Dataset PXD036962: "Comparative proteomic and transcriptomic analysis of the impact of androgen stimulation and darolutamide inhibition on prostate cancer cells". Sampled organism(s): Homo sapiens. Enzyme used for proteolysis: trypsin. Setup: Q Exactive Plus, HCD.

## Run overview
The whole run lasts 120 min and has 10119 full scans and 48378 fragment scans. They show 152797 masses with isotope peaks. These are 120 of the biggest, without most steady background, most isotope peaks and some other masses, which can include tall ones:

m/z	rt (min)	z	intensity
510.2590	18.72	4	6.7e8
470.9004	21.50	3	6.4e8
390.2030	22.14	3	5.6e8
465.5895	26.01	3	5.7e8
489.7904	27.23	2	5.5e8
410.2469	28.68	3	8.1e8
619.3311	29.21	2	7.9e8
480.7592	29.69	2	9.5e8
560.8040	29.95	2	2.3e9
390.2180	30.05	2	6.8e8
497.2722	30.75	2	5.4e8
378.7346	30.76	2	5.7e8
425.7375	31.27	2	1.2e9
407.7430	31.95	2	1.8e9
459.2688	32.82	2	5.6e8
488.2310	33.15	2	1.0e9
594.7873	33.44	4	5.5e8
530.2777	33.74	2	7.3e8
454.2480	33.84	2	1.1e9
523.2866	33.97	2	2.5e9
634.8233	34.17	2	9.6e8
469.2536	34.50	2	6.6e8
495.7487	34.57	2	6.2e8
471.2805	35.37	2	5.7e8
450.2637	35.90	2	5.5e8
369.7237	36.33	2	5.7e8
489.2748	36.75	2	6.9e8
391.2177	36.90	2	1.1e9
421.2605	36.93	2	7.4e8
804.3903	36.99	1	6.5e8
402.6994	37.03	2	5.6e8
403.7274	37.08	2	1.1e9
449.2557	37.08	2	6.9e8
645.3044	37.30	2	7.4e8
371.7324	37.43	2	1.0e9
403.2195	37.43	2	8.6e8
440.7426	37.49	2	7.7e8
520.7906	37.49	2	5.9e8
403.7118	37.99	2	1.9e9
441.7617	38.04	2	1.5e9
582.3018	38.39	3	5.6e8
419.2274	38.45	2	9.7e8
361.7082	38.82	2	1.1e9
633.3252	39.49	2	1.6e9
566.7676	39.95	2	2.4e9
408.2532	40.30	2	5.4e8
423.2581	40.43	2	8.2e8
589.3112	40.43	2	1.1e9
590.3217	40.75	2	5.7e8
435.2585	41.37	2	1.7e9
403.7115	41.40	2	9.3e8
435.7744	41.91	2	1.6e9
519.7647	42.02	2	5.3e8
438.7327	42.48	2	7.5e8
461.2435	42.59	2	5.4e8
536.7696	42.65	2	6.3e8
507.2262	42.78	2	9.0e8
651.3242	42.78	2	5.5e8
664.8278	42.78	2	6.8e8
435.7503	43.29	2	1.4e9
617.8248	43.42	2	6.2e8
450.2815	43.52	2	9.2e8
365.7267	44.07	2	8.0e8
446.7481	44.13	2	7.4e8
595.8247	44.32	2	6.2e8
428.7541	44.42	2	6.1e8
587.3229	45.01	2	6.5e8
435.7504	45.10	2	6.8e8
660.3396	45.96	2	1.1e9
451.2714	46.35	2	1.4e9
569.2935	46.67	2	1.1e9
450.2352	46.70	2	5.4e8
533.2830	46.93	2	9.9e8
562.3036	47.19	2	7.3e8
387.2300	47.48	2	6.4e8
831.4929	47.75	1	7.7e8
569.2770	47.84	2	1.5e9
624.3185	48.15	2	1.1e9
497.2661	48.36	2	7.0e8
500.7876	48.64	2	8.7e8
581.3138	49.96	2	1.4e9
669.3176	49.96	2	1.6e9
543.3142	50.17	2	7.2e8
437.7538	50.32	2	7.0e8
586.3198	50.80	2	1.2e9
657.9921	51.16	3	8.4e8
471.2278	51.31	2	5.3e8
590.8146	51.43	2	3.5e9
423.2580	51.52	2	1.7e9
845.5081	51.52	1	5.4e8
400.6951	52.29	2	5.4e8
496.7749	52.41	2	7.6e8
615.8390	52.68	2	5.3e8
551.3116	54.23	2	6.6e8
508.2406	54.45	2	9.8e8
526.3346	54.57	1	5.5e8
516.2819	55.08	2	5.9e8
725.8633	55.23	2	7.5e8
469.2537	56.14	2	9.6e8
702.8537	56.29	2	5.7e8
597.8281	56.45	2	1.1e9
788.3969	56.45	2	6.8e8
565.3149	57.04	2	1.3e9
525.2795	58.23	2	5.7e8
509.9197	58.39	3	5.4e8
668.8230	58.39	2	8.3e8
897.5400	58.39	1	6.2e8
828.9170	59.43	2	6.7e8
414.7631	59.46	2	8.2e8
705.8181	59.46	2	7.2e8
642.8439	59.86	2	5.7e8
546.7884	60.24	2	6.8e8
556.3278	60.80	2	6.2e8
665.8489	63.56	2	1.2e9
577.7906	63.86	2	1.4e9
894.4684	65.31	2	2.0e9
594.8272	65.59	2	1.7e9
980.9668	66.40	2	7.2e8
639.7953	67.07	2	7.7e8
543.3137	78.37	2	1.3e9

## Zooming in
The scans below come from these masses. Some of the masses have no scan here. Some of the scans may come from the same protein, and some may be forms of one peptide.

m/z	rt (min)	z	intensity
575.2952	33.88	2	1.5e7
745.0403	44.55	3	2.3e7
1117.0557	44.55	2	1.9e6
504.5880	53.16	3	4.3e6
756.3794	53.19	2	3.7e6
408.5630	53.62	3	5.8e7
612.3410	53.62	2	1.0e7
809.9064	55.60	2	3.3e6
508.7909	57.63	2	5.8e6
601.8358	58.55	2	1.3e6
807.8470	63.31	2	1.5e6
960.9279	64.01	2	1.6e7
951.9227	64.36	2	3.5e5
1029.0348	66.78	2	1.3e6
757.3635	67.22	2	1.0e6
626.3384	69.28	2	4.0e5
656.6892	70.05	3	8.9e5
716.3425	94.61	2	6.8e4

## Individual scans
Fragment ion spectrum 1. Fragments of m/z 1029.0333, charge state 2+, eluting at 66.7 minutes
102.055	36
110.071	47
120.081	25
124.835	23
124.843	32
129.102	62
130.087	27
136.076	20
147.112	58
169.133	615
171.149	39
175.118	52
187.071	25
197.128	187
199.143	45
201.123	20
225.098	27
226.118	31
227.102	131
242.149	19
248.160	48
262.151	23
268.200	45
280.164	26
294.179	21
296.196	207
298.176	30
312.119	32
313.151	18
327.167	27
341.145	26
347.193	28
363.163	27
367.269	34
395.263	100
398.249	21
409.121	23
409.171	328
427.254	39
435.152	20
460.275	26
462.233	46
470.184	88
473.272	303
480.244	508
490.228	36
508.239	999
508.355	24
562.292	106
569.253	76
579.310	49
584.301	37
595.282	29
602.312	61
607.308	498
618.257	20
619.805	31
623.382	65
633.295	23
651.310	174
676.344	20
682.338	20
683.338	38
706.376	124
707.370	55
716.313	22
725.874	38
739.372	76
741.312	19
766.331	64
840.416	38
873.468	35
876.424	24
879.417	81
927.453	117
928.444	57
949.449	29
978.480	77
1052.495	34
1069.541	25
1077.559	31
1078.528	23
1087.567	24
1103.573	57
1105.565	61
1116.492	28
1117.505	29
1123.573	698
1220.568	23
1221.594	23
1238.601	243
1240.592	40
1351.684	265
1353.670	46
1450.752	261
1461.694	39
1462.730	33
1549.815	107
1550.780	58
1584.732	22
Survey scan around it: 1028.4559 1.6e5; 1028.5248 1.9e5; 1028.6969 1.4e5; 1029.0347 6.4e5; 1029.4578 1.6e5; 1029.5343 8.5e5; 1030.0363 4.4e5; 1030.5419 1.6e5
Rank 1: [-17.0265]-QAEPVVVLDPVSTHEPQTK
How sure: 99%
Alternative assignments: none
Annotated peaks:
mz,ion
147.112,y1
248.160,y2
473.272,y4
602.312,y5
739.372,y6
840.416,y7
927.453,y8
1123.573,y10
562.292,y10^2
1238.601,y11
619.805,y11^2
1351.684,y12
676.344,y12^2
1450.752,y13
725.874,y13^2
1549.815,y14
873.468,y16^2
312.119,b3
409.171,b4
508.239,b5
607.308,b6
706.376,b7
129.102,y1-18
130.087,y1-17
584.301,y5-18
1105.565,y10-18
490.228,b5-18
480.244,a5
579.310,a6
169.133,int PV-28
171.149,int VV-28
197.128,int PV
199.143,int VV
226.118,int PQ
227.102,int EP
296.196,int PVV
327.167,int PQT
395.263,int PVVV
427.254,int VVLD
651.310,int PVSTHE
102.055,imm E
110.071,imm H

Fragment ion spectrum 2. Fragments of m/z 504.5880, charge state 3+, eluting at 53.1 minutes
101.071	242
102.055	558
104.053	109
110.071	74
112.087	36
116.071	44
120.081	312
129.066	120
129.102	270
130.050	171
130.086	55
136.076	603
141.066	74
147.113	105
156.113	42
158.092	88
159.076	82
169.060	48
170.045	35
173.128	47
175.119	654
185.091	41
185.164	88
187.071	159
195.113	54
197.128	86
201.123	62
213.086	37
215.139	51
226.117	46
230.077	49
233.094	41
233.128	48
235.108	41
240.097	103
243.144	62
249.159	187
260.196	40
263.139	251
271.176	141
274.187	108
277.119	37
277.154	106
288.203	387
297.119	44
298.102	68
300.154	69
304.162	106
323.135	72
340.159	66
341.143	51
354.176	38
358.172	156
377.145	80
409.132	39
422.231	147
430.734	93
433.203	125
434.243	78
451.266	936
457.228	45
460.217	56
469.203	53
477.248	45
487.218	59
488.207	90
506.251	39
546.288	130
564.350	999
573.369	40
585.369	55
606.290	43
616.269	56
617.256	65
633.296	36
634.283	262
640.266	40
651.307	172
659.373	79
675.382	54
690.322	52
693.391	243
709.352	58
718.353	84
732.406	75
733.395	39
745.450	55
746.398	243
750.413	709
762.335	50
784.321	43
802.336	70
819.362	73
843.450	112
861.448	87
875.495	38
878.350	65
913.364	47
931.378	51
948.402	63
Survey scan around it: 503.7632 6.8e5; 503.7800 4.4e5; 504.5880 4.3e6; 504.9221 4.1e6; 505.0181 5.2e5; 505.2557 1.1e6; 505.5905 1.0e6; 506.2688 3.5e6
Rank 1: KNDFEQGELYLR
How sure: 99%
Alternative assignments: none
Annotated peaks:
mz,ion
175.119,y1
288.203,y2
451.266,y3
564.350,y4
693.391,y5
750.413,y6
243.144,b2
358.172,b3
634.283,b5
762.335,b6
819.362,b7
948.402,b8
158.092,y1-17
271.176,y2-17
434.243,y3-17
675.382,y5-18
732.406,y6-18
861.448,y7-17
430.734,y7-18^2
226.117,b2-17
340.159,b3-18
341.143,b3-17
616.269,b5-18
617.256,b5-17
802.336,b7-17
931.378,b8-17
606.290,a5
159.076,int GE-28
169.060,int GE-18
187.071,int GE
230.077,int ND
249.159,int LY-28
277.119,int FE
277.154,int LY
300.154,int GEL
377.145,int NDF
101.071,imm Q
102.055,imm E
112.087,imm R-17
120.081,imm F
136.076,imm Y
Likely interfering peptide: YPSLELER, charge 2, m/z 503.76; its peaks: y2 304.162, y4 546.288, y5 659.373, y6 746.398, y7 843.450

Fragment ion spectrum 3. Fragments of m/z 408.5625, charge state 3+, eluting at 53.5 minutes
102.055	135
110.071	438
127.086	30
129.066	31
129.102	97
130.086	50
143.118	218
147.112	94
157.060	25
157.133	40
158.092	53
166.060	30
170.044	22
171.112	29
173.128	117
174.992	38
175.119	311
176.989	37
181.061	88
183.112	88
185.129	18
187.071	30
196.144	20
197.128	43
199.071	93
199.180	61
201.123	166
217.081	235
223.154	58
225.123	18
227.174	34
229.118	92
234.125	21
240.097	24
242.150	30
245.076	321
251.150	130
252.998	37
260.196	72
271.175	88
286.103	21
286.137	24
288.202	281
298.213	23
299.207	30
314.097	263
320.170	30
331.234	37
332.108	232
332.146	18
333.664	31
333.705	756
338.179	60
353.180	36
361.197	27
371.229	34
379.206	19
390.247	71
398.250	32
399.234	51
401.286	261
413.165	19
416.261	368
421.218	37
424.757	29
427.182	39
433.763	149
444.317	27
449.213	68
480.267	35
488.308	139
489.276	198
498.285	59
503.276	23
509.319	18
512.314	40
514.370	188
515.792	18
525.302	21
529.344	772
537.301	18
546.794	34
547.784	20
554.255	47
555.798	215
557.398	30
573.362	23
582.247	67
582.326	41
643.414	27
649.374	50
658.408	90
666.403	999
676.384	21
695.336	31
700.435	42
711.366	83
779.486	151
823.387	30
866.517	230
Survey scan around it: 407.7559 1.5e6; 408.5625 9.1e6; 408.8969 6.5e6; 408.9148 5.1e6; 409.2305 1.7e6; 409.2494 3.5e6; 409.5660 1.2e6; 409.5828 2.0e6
Rank 1: IDESIHLQLR
How sure: 99%
Alternative assignments: none
Annotated peaks:
mz,ion
175.119,y1
288.202,y2
416.261,y3
529.344,y4
666.403,y5
333.705,y5^2
779.486,y6
390.247,y6^2
866.517,y7
433.763,y7^2
498.285,y8^2
555.798,y9^2
229.118,b2
695.336,b6
158.092,y1-17
271.175,y2-17
398.250,y3-18
399.234,y3-17
512.314,y4-17
649.374,y5-17
424.757,y7-18^2
489.276,y8-18^2
546.794,y9-18^2
427.182,b4-18
201.123,a2
199.071,int ES-18
217.081,int ES
223.154,int IH-28
242.150,int LQ
245.076,int DE
251.150,int IH
314.097,int DES-18
320.170,int SIH-18
332.108,int DES
338.179,int SIH
379.206,int HLQ
102.055,imm E
110.071,imm H
Likely interfering peptide: KLGPEGELLIR, charge 3, m/z 408.91; its peaks: b3 299.207, y3 401.286, y4 514.370, b5 525.302, b6 582.326, y5 643.414, y6 700.435, b7 711.366

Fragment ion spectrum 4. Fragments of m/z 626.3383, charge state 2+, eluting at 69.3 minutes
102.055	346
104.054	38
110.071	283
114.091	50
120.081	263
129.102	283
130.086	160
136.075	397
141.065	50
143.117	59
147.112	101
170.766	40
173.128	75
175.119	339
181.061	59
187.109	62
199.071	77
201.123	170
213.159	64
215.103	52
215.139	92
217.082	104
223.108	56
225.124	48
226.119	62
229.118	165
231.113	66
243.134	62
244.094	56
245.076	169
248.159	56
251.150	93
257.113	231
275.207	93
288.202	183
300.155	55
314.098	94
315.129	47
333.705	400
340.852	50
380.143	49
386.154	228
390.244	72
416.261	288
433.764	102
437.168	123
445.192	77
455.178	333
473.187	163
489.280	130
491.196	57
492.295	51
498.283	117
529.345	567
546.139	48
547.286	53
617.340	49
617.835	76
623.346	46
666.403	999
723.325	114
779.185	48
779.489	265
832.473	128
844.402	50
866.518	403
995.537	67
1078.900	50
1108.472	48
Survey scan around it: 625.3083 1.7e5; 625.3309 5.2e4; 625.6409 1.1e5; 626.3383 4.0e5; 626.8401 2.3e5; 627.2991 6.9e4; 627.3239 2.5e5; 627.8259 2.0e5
Compared with scan 3, this peptide measures about 28.00 Da heavier. Recurring here: that scan's y4, y5, y5^2, y6, y6^2, y7, y7^2 and y8^2. Shifted by that mass: that scan's b2 to 257.113, b6 to 723.325.
Rank 1: [+27.9949]-IDESIHLQLR
How sure: 90%
Alternative assignments: none
Annotated peaks:
mz,ion
175.119,y1
288.202,y2
416.261,y3
529.345,y4
666.403,y5
333.705,y5^2
779.489,y6
390.244,y6^2
866.518,y7
433.764,y7^2
498.283,y8^2
257.113,b2
386.154,b3
473.187,b4
723.325,b6
489.280,y8-18^2
547.286,y9-17^2
455.178,b4-18
114.091,a1
229.118,a2
445.192,a4
173.128,int SI-28
199.071,int ES-18
201.123,int SI
217.082,int ES
245.076,int DE
251.150,int IH
492.295,int IHLQ
102.055,imm E
110.071,imm H

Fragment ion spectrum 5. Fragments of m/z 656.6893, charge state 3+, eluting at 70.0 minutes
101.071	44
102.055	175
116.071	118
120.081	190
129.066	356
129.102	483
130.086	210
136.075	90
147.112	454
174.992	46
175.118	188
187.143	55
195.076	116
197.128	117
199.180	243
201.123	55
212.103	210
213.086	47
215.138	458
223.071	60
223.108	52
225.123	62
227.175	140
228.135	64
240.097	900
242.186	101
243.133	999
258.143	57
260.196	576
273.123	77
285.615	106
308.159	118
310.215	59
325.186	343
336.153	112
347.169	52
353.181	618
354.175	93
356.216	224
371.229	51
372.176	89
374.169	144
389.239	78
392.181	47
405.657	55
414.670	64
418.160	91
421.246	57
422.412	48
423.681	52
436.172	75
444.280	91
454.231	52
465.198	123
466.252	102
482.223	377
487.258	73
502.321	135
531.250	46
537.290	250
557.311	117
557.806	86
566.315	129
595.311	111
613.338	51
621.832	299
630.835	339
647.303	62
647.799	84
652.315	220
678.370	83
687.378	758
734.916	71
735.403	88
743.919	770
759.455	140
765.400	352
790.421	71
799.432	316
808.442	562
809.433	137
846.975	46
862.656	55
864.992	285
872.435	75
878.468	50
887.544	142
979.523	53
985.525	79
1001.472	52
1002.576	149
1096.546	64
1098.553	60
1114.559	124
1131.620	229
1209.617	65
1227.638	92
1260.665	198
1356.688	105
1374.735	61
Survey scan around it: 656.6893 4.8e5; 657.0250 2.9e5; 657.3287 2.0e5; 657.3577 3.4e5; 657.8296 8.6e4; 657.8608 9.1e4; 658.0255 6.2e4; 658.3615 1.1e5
Rank 1: [-17.0265]-QQLELLEEDKKELELK
How sure: 99%
Alternative assignments: none
Annotated peaks:
mz,ion
147.112,y1
260.196,y2
389.239,y3
502.321,y4
759.455,y6
444.280,y7^2
1002.576,y8
1131.620,y9
566.315,y9^2
1260.665,y10
630.835,y10^2
687.378,y11^2
743.919,y12^2
808.442,y13^2
240.097,b2
353.181,b3
482.223,b4
595.311,b5
129.102,y1-18
130.086,y1-17
242.186,y2-18
371.229,y3-18
557.311,y9-18^2
557.806,y9-17^2
621.832,y10-18^2
678.370,y11-18^2
734.916,y12-18^2
735.403,y12-17^2
799.432,y13-18^2
223.071,b2-17
336.153,b3-17
465.198,b4-17
212.103,a2
325.186,a3
454.231,a4
199.180,int LL-28
215.138,int LE-28
225.123,int LE-18
227.175,int LL
243.133,int LE
258.143,int KE
356.216,int LEL
372.176,int LEE
101.071,imm Q
102.055,imm E

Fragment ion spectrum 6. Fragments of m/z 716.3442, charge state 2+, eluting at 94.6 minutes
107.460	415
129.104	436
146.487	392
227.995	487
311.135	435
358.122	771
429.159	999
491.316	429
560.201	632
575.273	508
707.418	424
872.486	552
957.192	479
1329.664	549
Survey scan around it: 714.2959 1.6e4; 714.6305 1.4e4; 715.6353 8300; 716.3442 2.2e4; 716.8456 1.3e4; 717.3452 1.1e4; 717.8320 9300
Rank 1: [+27.9949]-EAEAMALLAEAER
How sure: 40%
Alternative assignments: none
Annotated peaks:
mz,ion
575.273,y5
872.486,y8
358.122,b3
429.159,b4
560.201,b5

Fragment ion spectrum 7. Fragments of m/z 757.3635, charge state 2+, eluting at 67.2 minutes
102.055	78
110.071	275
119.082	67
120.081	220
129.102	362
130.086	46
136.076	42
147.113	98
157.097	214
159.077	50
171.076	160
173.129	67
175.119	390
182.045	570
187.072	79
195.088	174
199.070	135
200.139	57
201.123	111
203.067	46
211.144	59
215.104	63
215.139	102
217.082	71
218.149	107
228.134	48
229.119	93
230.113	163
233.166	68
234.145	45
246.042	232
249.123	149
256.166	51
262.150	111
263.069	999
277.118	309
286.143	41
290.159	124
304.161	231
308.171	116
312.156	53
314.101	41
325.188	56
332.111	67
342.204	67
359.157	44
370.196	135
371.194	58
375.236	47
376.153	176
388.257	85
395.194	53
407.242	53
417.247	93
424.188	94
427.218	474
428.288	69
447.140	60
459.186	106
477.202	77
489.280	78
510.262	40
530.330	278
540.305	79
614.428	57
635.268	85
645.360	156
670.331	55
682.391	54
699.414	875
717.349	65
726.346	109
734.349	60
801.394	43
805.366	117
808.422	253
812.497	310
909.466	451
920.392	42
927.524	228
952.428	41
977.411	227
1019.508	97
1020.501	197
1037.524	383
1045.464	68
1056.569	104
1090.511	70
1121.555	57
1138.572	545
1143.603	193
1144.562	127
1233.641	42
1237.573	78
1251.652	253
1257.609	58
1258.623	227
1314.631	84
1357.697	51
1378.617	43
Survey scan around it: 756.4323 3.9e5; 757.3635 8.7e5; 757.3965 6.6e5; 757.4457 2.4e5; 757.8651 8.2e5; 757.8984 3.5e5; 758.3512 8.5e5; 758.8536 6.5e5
Rank 1: DM[+15.9949]LTQTYDLIER
How sure: 99%
Alternative assignments: none
Annotated peaks:
mz,ion
175.119,y1
304.161,y2
417.247,y3
530.330,y4
645.360,y5
808.422,y6
909.466,y7
1037.524,y8
1138.572,y9
1251.652,y10
263.069,b2
376.153,b3
477.202,b4
1019.508,y8-18
1020.501,y8-17
510.262,y8-18^2
1121.555,y9-17
1233.641,y10-18
199.070,b2-64
312.156,b3-64
459.186,b4-18
805.366,b7-64
920.392,b8-64
342.204,int DLI
102.055,imm E
136.076,imm Y

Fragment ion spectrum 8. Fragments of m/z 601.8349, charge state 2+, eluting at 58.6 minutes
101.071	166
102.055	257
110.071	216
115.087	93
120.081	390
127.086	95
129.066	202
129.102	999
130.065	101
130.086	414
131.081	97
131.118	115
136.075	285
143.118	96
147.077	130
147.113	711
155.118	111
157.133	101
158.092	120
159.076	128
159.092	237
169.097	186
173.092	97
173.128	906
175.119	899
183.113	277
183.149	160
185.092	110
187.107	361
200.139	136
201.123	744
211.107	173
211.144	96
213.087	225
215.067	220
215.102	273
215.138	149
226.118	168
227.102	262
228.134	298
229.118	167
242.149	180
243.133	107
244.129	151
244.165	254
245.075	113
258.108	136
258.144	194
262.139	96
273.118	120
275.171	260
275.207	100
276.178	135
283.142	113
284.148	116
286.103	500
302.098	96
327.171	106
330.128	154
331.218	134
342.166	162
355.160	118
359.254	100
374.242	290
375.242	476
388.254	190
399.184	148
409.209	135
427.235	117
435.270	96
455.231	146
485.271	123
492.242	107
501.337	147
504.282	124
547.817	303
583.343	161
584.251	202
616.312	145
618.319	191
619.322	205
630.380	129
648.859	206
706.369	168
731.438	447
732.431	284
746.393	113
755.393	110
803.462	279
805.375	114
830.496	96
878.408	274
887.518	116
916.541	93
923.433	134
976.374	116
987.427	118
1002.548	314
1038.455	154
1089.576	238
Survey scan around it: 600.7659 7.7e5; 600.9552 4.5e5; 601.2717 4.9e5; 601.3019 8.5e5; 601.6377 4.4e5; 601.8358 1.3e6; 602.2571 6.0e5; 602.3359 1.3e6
Rank 1: LSN[+0.9840]GVTEILQK
How sure: 99%
Alternative assignments: none
Annotated peaks:
mz,ion
147.113,y1
275.171,y2
388.254,y3
501.337,y4
630.380,y5
830.496,y7
887.518,y8
1002.548,y9
1089.576,y10
201.123,b2
129.102,y1-18
130.086,y1-17
258.144,y2-17
183.113,b2-18
355.160,b4-18
173.128,a2
101.071,imm Q
102.055,imm E

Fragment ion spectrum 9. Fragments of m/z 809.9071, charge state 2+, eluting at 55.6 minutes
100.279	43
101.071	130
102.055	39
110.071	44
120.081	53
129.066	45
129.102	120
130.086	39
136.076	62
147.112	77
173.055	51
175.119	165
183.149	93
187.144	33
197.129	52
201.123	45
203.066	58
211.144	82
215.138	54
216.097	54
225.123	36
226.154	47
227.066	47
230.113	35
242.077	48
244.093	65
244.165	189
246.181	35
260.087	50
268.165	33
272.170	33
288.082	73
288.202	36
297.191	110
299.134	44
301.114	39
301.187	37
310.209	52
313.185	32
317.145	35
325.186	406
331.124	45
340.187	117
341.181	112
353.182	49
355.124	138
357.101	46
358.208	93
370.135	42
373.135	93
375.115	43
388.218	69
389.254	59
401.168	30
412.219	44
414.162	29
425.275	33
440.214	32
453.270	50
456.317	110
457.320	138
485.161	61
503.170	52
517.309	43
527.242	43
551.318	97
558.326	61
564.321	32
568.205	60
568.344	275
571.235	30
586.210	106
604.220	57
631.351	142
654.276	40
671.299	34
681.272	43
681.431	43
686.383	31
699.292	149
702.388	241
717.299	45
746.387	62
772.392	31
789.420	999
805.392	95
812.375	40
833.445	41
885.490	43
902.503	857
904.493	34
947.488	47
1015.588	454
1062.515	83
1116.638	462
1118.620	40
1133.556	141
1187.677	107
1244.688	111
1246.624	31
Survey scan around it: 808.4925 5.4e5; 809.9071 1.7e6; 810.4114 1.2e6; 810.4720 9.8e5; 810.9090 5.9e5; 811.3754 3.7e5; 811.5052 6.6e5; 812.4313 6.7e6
Rank 1: GDDSGATLLSANQTLR
How sure: 99%
Alternative assignments: none
Annotated peaks:
mz,ion
175.119,y1
288.202,y2
389.254,y3
517.309,y4
631.351,y5
702.388,y6
789.420,y7
902.503,y8
1015.588,y9
1116.638,y10
1187.677,y11
1244.688,y12
173.055,b2
288.082,b3
375.115,b4
503.170,b6
604.220,b7
717.299,b8
772.392,y7-17
357.101,b4-18
485.161,b6-18
586.210,b7-18
699.292,b8-18
812.375,b9-18
260.087,a3
129.066,int GA
187.144,int TL-28
197.129,int TL-18
201.123,int LS
203.066,int DS
215.138,int TL
216.097,int SGA
230.113,int QT
317.145,int SGAT
331.124,int DSGA
101.071,imm Q
Likely interfering peptide: EDQIADNFQGISGPK, charge 2, m/z 809.89; its peaks: y1 147.112, y2 244.165, y3 301.187, b3 373.135, y4 388.218, y6 558.326, y7 686.383, y8 833.445, y9 947.488, y10 1062.515, y11 1133.556

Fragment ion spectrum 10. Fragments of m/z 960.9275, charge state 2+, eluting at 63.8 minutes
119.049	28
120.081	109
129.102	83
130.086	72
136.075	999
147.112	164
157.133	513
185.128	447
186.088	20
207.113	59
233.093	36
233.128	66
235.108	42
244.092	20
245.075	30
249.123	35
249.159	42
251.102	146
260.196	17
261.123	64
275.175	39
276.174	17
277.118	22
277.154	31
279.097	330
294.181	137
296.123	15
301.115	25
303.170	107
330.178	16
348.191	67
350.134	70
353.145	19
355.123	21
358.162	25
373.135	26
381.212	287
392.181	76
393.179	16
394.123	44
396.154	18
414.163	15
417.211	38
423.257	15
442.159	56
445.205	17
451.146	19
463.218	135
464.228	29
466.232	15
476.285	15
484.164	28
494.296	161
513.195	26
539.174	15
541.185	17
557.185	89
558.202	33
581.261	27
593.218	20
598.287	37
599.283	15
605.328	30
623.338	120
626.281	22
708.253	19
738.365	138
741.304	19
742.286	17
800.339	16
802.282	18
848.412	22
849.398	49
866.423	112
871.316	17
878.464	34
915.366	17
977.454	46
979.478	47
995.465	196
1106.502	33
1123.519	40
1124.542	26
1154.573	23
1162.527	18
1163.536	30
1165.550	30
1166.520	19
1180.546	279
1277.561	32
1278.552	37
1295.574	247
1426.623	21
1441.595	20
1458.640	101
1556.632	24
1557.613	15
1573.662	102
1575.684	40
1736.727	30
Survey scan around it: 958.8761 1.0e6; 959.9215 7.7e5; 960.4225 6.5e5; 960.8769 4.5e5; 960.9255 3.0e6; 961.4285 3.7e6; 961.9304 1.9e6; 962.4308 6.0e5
Rank 1: ALYDYDGQEQDELSFK
How sure: 99%
Alternative assignments: none
Annotated peaks:
mz,ion
147.112,y1
294.181,y2
381.212,y3
494.296,y4
623.338,y5
738.365,y6
866.423,y7
995.465,y8
1123.519,y9
1180.546,y10
1295.574,y11
1458.640,y12
1573.662,y13
1736.727,y14
185.128,b2
348.191,b3
463.218,b4
626.281,b5
741.304,b6
129.102,y1-18
130.086,y1-17
277.154,y2-17
476.285,y4-18
605.328,y5-18
848.412,y7-18
849.398,y7-17
977.454,y8-18
1106.502,y9-17
1162.527,y10-18
1277.561,y11-18
1278.552,y11-17
1556.632,y13-17
330.178,b3-18
445.205,b4-18
157.133,a2
598.287,a5
186.088,int GQ
207.113,int SF-28
235.108,int SF
244.092,int QD
245.075,int DE
251.102,int YD-28
279.097,int YD
301.115,int DGQ
355.123,int EQD-18
358.162,int DEL
373.135,int EQD
392.181,int LYD
394.123,int DYD
442.159,int YDY
451.146,int DYDG
557.185,int YDYD
120.081,imm F
136.075,imm Y

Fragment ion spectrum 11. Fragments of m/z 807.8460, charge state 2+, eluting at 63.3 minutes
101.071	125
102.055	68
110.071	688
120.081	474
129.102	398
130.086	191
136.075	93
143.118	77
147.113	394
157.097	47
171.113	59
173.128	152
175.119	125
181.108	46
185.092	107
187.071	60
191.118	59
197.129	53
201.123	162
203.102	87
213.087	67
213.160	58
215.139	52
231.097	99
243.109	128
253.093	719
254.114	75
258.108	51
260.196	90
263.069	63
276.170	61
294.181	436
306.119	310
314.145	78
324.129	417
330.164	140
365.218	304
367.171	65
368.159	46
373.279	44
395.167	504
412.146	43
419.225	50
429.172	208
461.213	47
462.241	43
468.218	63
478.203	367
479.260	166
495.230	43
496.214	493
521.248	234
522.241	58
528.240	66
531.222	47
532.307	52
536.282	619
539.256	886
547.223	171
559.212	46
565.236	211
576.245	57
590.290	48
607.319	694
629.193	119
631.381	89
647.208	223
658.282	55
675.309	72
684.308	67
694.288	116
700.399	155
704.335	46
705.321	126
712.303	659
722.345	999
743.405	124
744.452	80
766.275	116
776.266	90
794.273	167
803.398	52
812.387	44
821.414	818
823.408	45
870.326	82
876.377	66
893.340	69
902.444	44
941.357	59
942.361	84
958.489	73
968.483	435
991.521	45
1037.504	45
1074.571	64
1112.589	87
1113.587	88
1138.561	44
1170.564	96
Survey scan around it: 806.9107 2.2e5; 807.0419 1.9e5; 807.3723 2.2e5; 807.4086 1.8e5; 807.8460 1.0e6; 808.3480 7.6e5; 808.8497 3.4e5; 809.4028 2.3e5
Rank 1: HDAATC[+47.9847]FVDAGNAFK
How sure: 90%
Alternative assignments: none
Annotated peaks:
mz,ion
147.113,y1
294.181,y2
365.218,y3
479.260,y4
536.282,y5
607.319,y6
722.345,y7
821.414,y8
968.483,y9
253.093,b2
324.129,b3
395.167,b4
496.214,b5
647.208,b6
794.273,b7
893.340,b8
129.102,y1-18
130.086,y1-17
276.170,y2-18
590.290,y6-17
704.335,y7-18
705.321,y7-17
803.398,y8-18
306.119,b3-18
478.203,b5-18
629.193,b6-18
776.266,b7-18
367.171,a4
468.218,a5
187.071,int DA
243.109,int AGN
258.108,int DAA
314.145,int AGNA
110.071,imm H
120.081,imm F

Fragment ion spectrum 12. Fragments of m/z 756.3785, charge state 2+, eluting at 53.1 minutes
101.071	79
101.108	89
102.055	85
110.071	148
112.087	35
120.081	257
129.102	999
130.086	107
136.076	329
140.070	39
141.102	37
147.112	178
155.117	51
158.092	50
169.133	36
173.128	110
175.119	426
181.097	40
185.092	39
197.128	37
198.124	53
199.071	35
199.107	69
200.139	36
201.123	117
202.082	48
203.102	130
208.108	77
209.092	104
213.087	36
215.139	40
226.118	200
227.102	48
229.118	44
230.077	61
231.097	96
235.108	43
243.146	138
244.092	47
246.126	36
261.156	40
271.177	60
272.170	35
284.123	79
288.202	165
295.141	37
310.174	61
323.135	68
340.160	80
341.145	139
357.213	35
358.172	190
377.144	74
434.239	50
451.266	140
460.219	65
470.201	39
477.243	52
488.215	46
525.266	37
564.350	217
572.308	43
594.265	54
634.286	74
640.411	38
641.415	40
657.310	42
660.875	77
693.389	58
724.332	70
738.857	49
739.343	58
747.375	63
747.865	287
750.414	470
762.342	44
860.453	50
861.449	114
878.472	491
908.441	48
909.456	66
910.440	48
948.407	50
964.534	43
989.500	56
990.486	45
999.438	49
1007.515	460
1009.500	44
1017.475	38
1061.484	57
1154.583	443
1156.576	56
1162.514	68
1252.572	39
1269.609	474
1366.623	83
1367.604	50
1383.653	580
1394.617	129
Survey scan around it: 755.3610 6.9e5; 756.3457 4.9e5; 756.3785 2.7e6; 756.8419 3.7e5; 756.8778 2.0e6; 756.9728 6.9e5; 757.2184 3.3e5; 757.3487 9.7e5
Same neutral mass as scan 2, in a different charge state and at about the same time. The peaks in common include that scan's b6, b8, y1, y2, y3, y4, y5 and y6.
Rank 1: KNDFEQGELYLR
How sure: 99%
Alternative assignments: none
Annotated peaks:
mz,ion
175.119,y1
288.202,y2
451.266,y3
564.350,y4
693.389,y5
750.414,y6
878.472,y7
1007.515,y8
1154.583,y9
1269.609,y10
1383.653,y11
243.146,b2
358.172,b3
634.286,b5
762.342,b6
948.407,b8
1061.484,b9
158.092,y1-17
271.177,y2-17
434.239,y3-17
860.453,y7-18
861.449,y7-17
989.500,y8-18
990.486,y8-17
1366.623,y11-17
226.118,b2-17
340.160,b3-18
341.145,b3-17
488.215,b4-17
101.108,a1
747.375,parent-18^2
747.865,parent-17^2
202.082,int ND-28
230.077,int ND
377.144,int NDF
101.071,imm Q
102.055,imm E
112.087,imm R-17
120.081,imm F
136.076,imm Y

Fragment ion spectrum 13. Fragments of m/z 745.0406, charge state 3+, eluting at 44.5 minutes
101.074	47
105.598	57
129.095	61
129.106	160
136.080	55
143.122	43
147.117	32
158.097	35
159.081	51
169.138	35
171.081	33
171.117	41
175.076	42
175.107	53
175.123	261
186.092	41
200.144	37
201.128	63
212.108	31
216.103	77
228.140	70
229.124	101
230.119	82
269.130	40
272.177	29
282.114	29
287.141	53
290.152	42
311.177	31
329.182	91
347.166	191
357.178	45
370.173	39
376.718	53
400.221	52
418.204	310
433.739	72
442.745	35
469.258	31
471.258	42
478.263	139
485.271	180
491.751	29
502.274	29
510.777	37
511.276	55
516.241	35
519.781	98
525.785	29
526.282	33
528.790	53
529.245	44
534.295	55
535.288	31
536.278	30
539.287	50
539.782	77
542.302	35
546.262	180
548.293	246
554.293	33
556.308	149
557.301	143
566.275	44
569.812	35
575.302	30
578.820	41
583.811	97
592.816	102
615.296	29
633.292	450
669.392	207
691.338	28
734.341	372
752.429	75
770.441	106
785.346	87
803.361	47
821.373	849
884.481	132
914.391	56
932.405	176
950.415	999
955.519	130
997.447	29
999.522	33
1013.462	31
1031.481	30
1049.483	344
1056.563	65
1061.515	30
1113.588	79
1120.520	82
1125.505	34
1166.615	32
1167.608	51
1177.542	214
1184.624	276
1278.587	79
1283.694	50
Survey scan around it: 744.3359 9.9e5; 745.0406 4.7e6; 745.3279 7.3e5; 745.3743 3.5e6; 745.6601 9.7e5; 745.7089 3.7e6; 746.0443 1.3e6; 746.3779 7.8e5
Rank 1: KAEGVALTNATGAVESTSQAGDR
How sure: 99%
Alternative assignments: none
Annotated peaks:
mz,ion
347.166,y3
418.204,y4
546.262,y5
633.292,y6
734.341,y7
821.373,y8
950.415,y9
1049.483,y10
1120.520,y11
1177.542,y12
1278.587,y13
329.182,b3
485.271,b5
556.308,b6
669.392,b7
770.441,b8
884.481,b9
442.745,b9^2
955.519,b10
478.263,b10^2
1056.563,b11
528.790,b11^2
1113.588,b12
557.301,b12^2
1184.624,b13
592.816,b13^2
1283.694,b14
803.361,y8-18
932.405,y9-18
1031.481,y10-18
516.241,y10-18^2
752.429,b8-18
376.718,b8-18^2
433.739,b9-18^2
469.258,b10-18^2
519.781,b11-18^2
548.293,b12-18^2
1166.615,b13-18
1167.608,b13-17
583.811,b13-18^2
357.178,int AEGV
400.221,int ALTN

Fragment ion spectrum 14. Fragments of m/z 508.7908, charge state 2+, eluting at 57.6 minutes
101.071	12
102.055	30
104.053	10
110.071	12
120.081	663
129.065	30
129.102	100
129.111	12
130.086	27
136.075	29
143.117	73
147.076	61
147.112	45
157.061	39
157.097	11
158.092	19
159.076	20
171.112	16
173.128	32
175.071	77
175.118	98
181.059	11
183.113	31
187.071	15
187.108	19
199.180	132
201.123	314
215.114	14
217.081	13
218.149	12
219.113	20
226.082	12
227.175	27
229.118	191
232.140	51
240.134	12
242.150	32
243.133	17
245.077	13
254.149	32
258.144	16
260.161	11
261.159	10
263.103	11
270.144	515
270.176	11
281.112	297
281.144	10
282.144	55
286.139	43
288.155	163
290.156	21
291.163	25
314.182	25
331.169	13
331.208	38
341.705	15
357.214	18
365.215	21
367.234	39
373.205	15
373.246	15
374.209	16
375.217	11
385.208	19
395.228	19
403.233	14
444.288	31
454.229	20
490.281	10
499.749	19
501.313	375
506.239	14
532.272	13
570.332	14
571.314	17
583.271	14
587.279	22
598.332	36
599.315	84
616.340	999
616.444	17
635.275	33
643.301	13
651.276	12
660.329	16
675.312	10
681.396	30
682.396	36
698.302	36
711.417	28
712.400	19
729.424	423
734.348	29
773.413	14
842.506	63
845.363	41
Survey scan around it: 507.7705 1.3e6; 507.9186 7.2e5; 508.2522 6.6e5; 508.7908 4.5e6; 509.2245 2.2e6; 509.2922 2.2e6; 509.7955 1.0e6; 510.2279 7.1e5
Rank 1: SSLIN[+0.9840]GLVGR
How sure: 99%
Alternative assignments: none
Annotated peaks:
mz,ion
175.118,y1
232.140,y2
331.208,y3
444.288,y4
501.313,y5
616.340,y6
729.424,y7
365.215,y7^2
842.506,y8
175.071,b2
288.155,b3
158.092,y1-17
215.114,y2-17
314.182,y3-17
599.315,y6-17
712.400,y7-17
157.061,b2-18
270.144,b3-18
147.076,a2
260.161,a3
129.102,int VG-28
143.117,int GL-28
157.097,int VG
171.112,int GL
173.128,int SL-28
183.113,int SL-18
199.180,int LI-28
201.123,int SL
227.175,int LI
229.118,int IN[+0.9840]
286.139,int IN[+0.9840]G
385.208,int N[+0.9840]GLV
129.111,imm R

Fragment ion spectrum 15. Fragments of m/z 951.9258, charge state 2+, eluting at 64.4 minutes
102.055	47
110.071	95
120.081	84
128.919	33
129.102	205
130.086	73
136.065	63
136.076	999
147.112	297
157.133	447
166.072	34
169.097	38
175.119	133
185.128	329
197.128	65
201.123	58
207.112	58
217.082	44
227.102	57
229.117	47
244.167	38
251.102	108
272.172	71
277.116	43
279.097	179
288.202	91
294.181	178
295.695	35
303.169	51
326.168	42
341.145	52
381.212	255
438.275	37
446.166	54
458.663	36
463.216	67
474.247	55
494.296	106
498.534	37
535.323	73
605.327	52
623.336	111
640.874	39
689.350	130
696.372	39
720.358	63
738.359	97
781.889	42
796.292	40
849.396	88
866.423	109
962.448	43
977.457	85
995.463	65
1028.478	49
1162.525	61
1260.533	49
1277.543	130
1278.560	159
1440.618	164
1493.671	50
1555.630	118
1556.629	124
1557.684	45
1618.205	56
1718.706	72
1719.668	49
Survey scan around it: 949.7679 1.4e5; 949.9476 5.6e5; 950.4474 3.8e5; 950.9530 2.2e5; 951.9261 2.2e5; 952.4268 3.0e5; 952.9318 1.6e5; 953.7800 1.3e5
Rank 1: ALYDYD[-18.0106]GQEQDELSFK
How sure: 45%
Alternative assignments: ALYDYDGQE[-18.0106]QDELSFK [35%]
These differ only in where the modification sits.
Annotated peaks (top candidate):
mz,ion
147.112,y1
294.181,y2
381.212,y3
494.296,y4
623.336,y5
738.359,y6
866.423,y7
995.463,y8
1277.543,y11
1440.618,y12
1555.630,y13
1718.706,y14
185.128,b2
463.216,b4
129.102,y1-18
130.086,y1-17
605.327,y5-18
720.358,y6-18
849.396,y7-17
977.457,y8-18
1162.525,y10-18
1260.533,y11-17
157.133,a2
201.123,int LS
251.102,int YD-28
279.097,int YD
446.166,int YD[-18.0106]GQ
102.055,imm E
120.081,imm F
136.076,imm Y
1556.629,y13 iso1

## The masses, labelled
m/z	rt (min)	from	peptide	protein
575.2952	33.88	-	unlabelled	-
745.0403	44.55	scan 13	KAEGVALTNATGAVESTSQAGDR	PACSIN1
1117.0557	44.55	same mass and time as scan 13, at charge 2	KAEGVALTNATGAVESTSQAGDR	PACSIN1
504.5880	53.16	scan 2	KNDFEQGELYLR	LACTB
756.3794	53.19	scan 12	KNDFEQGELYLR	LACTB
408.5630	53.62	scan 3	IDESIHLQLR	EIF3L
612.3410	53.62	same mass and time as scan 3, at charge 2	IDESIHLQLR	EIF3L
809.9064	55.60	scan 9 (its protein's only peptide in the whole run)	GDDSGATLLSANQTLR	ARAP3 (rests on one peptide)
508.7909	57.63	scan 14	SSLIN[+0.9840]GLVGR	GNL1
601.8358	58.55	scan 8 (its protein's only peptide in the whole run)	LSN[+0.9840]GVTEILQK	VPS41 (rests on one peptide)
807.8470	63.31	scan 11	HDAATC[+47.9847]FVDAGNAFK	NAPA
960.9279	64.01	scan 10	ALYDYDGQEQDELSFK	PACSIN1
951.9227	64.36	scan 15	ALYDYD[-18.0106]GQEQDELSFK (only a guess)	PACSIN1, if the peptide is right
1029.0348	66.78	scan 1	[-17.0265]-QAEPVVVLDPVSTHEPQTK	SHTN1
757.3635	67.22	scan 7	DM[+15.9949]LTQTYDLIER	GTF3C1
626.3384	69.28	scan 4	[+27.9949]-IDESIHLQLR	EIF3L
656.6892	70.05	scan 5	[-17.0265]-QQLELLEEDKKELELK	SHTN1
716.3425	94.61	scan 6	[+27.9949]-EAEAMALLAEAER (only a guess)	NAPA, if the peptide is right

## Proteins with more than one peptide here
- Scans 1 and 5: 2 peptides of Shootin-1 (SHTN1, A0MZ66). These scans cover residues 308-323 and 575-593 of its 631 residues.
- Scans 10 and 13: 2 peptides of Protein kinase C and casein kinase substrate in neurons protein 1 (PACSIN1, Q9BY11). These scans cover residues 322-344 and 392-407 of its 444 residues. Scan 15 may belong here too.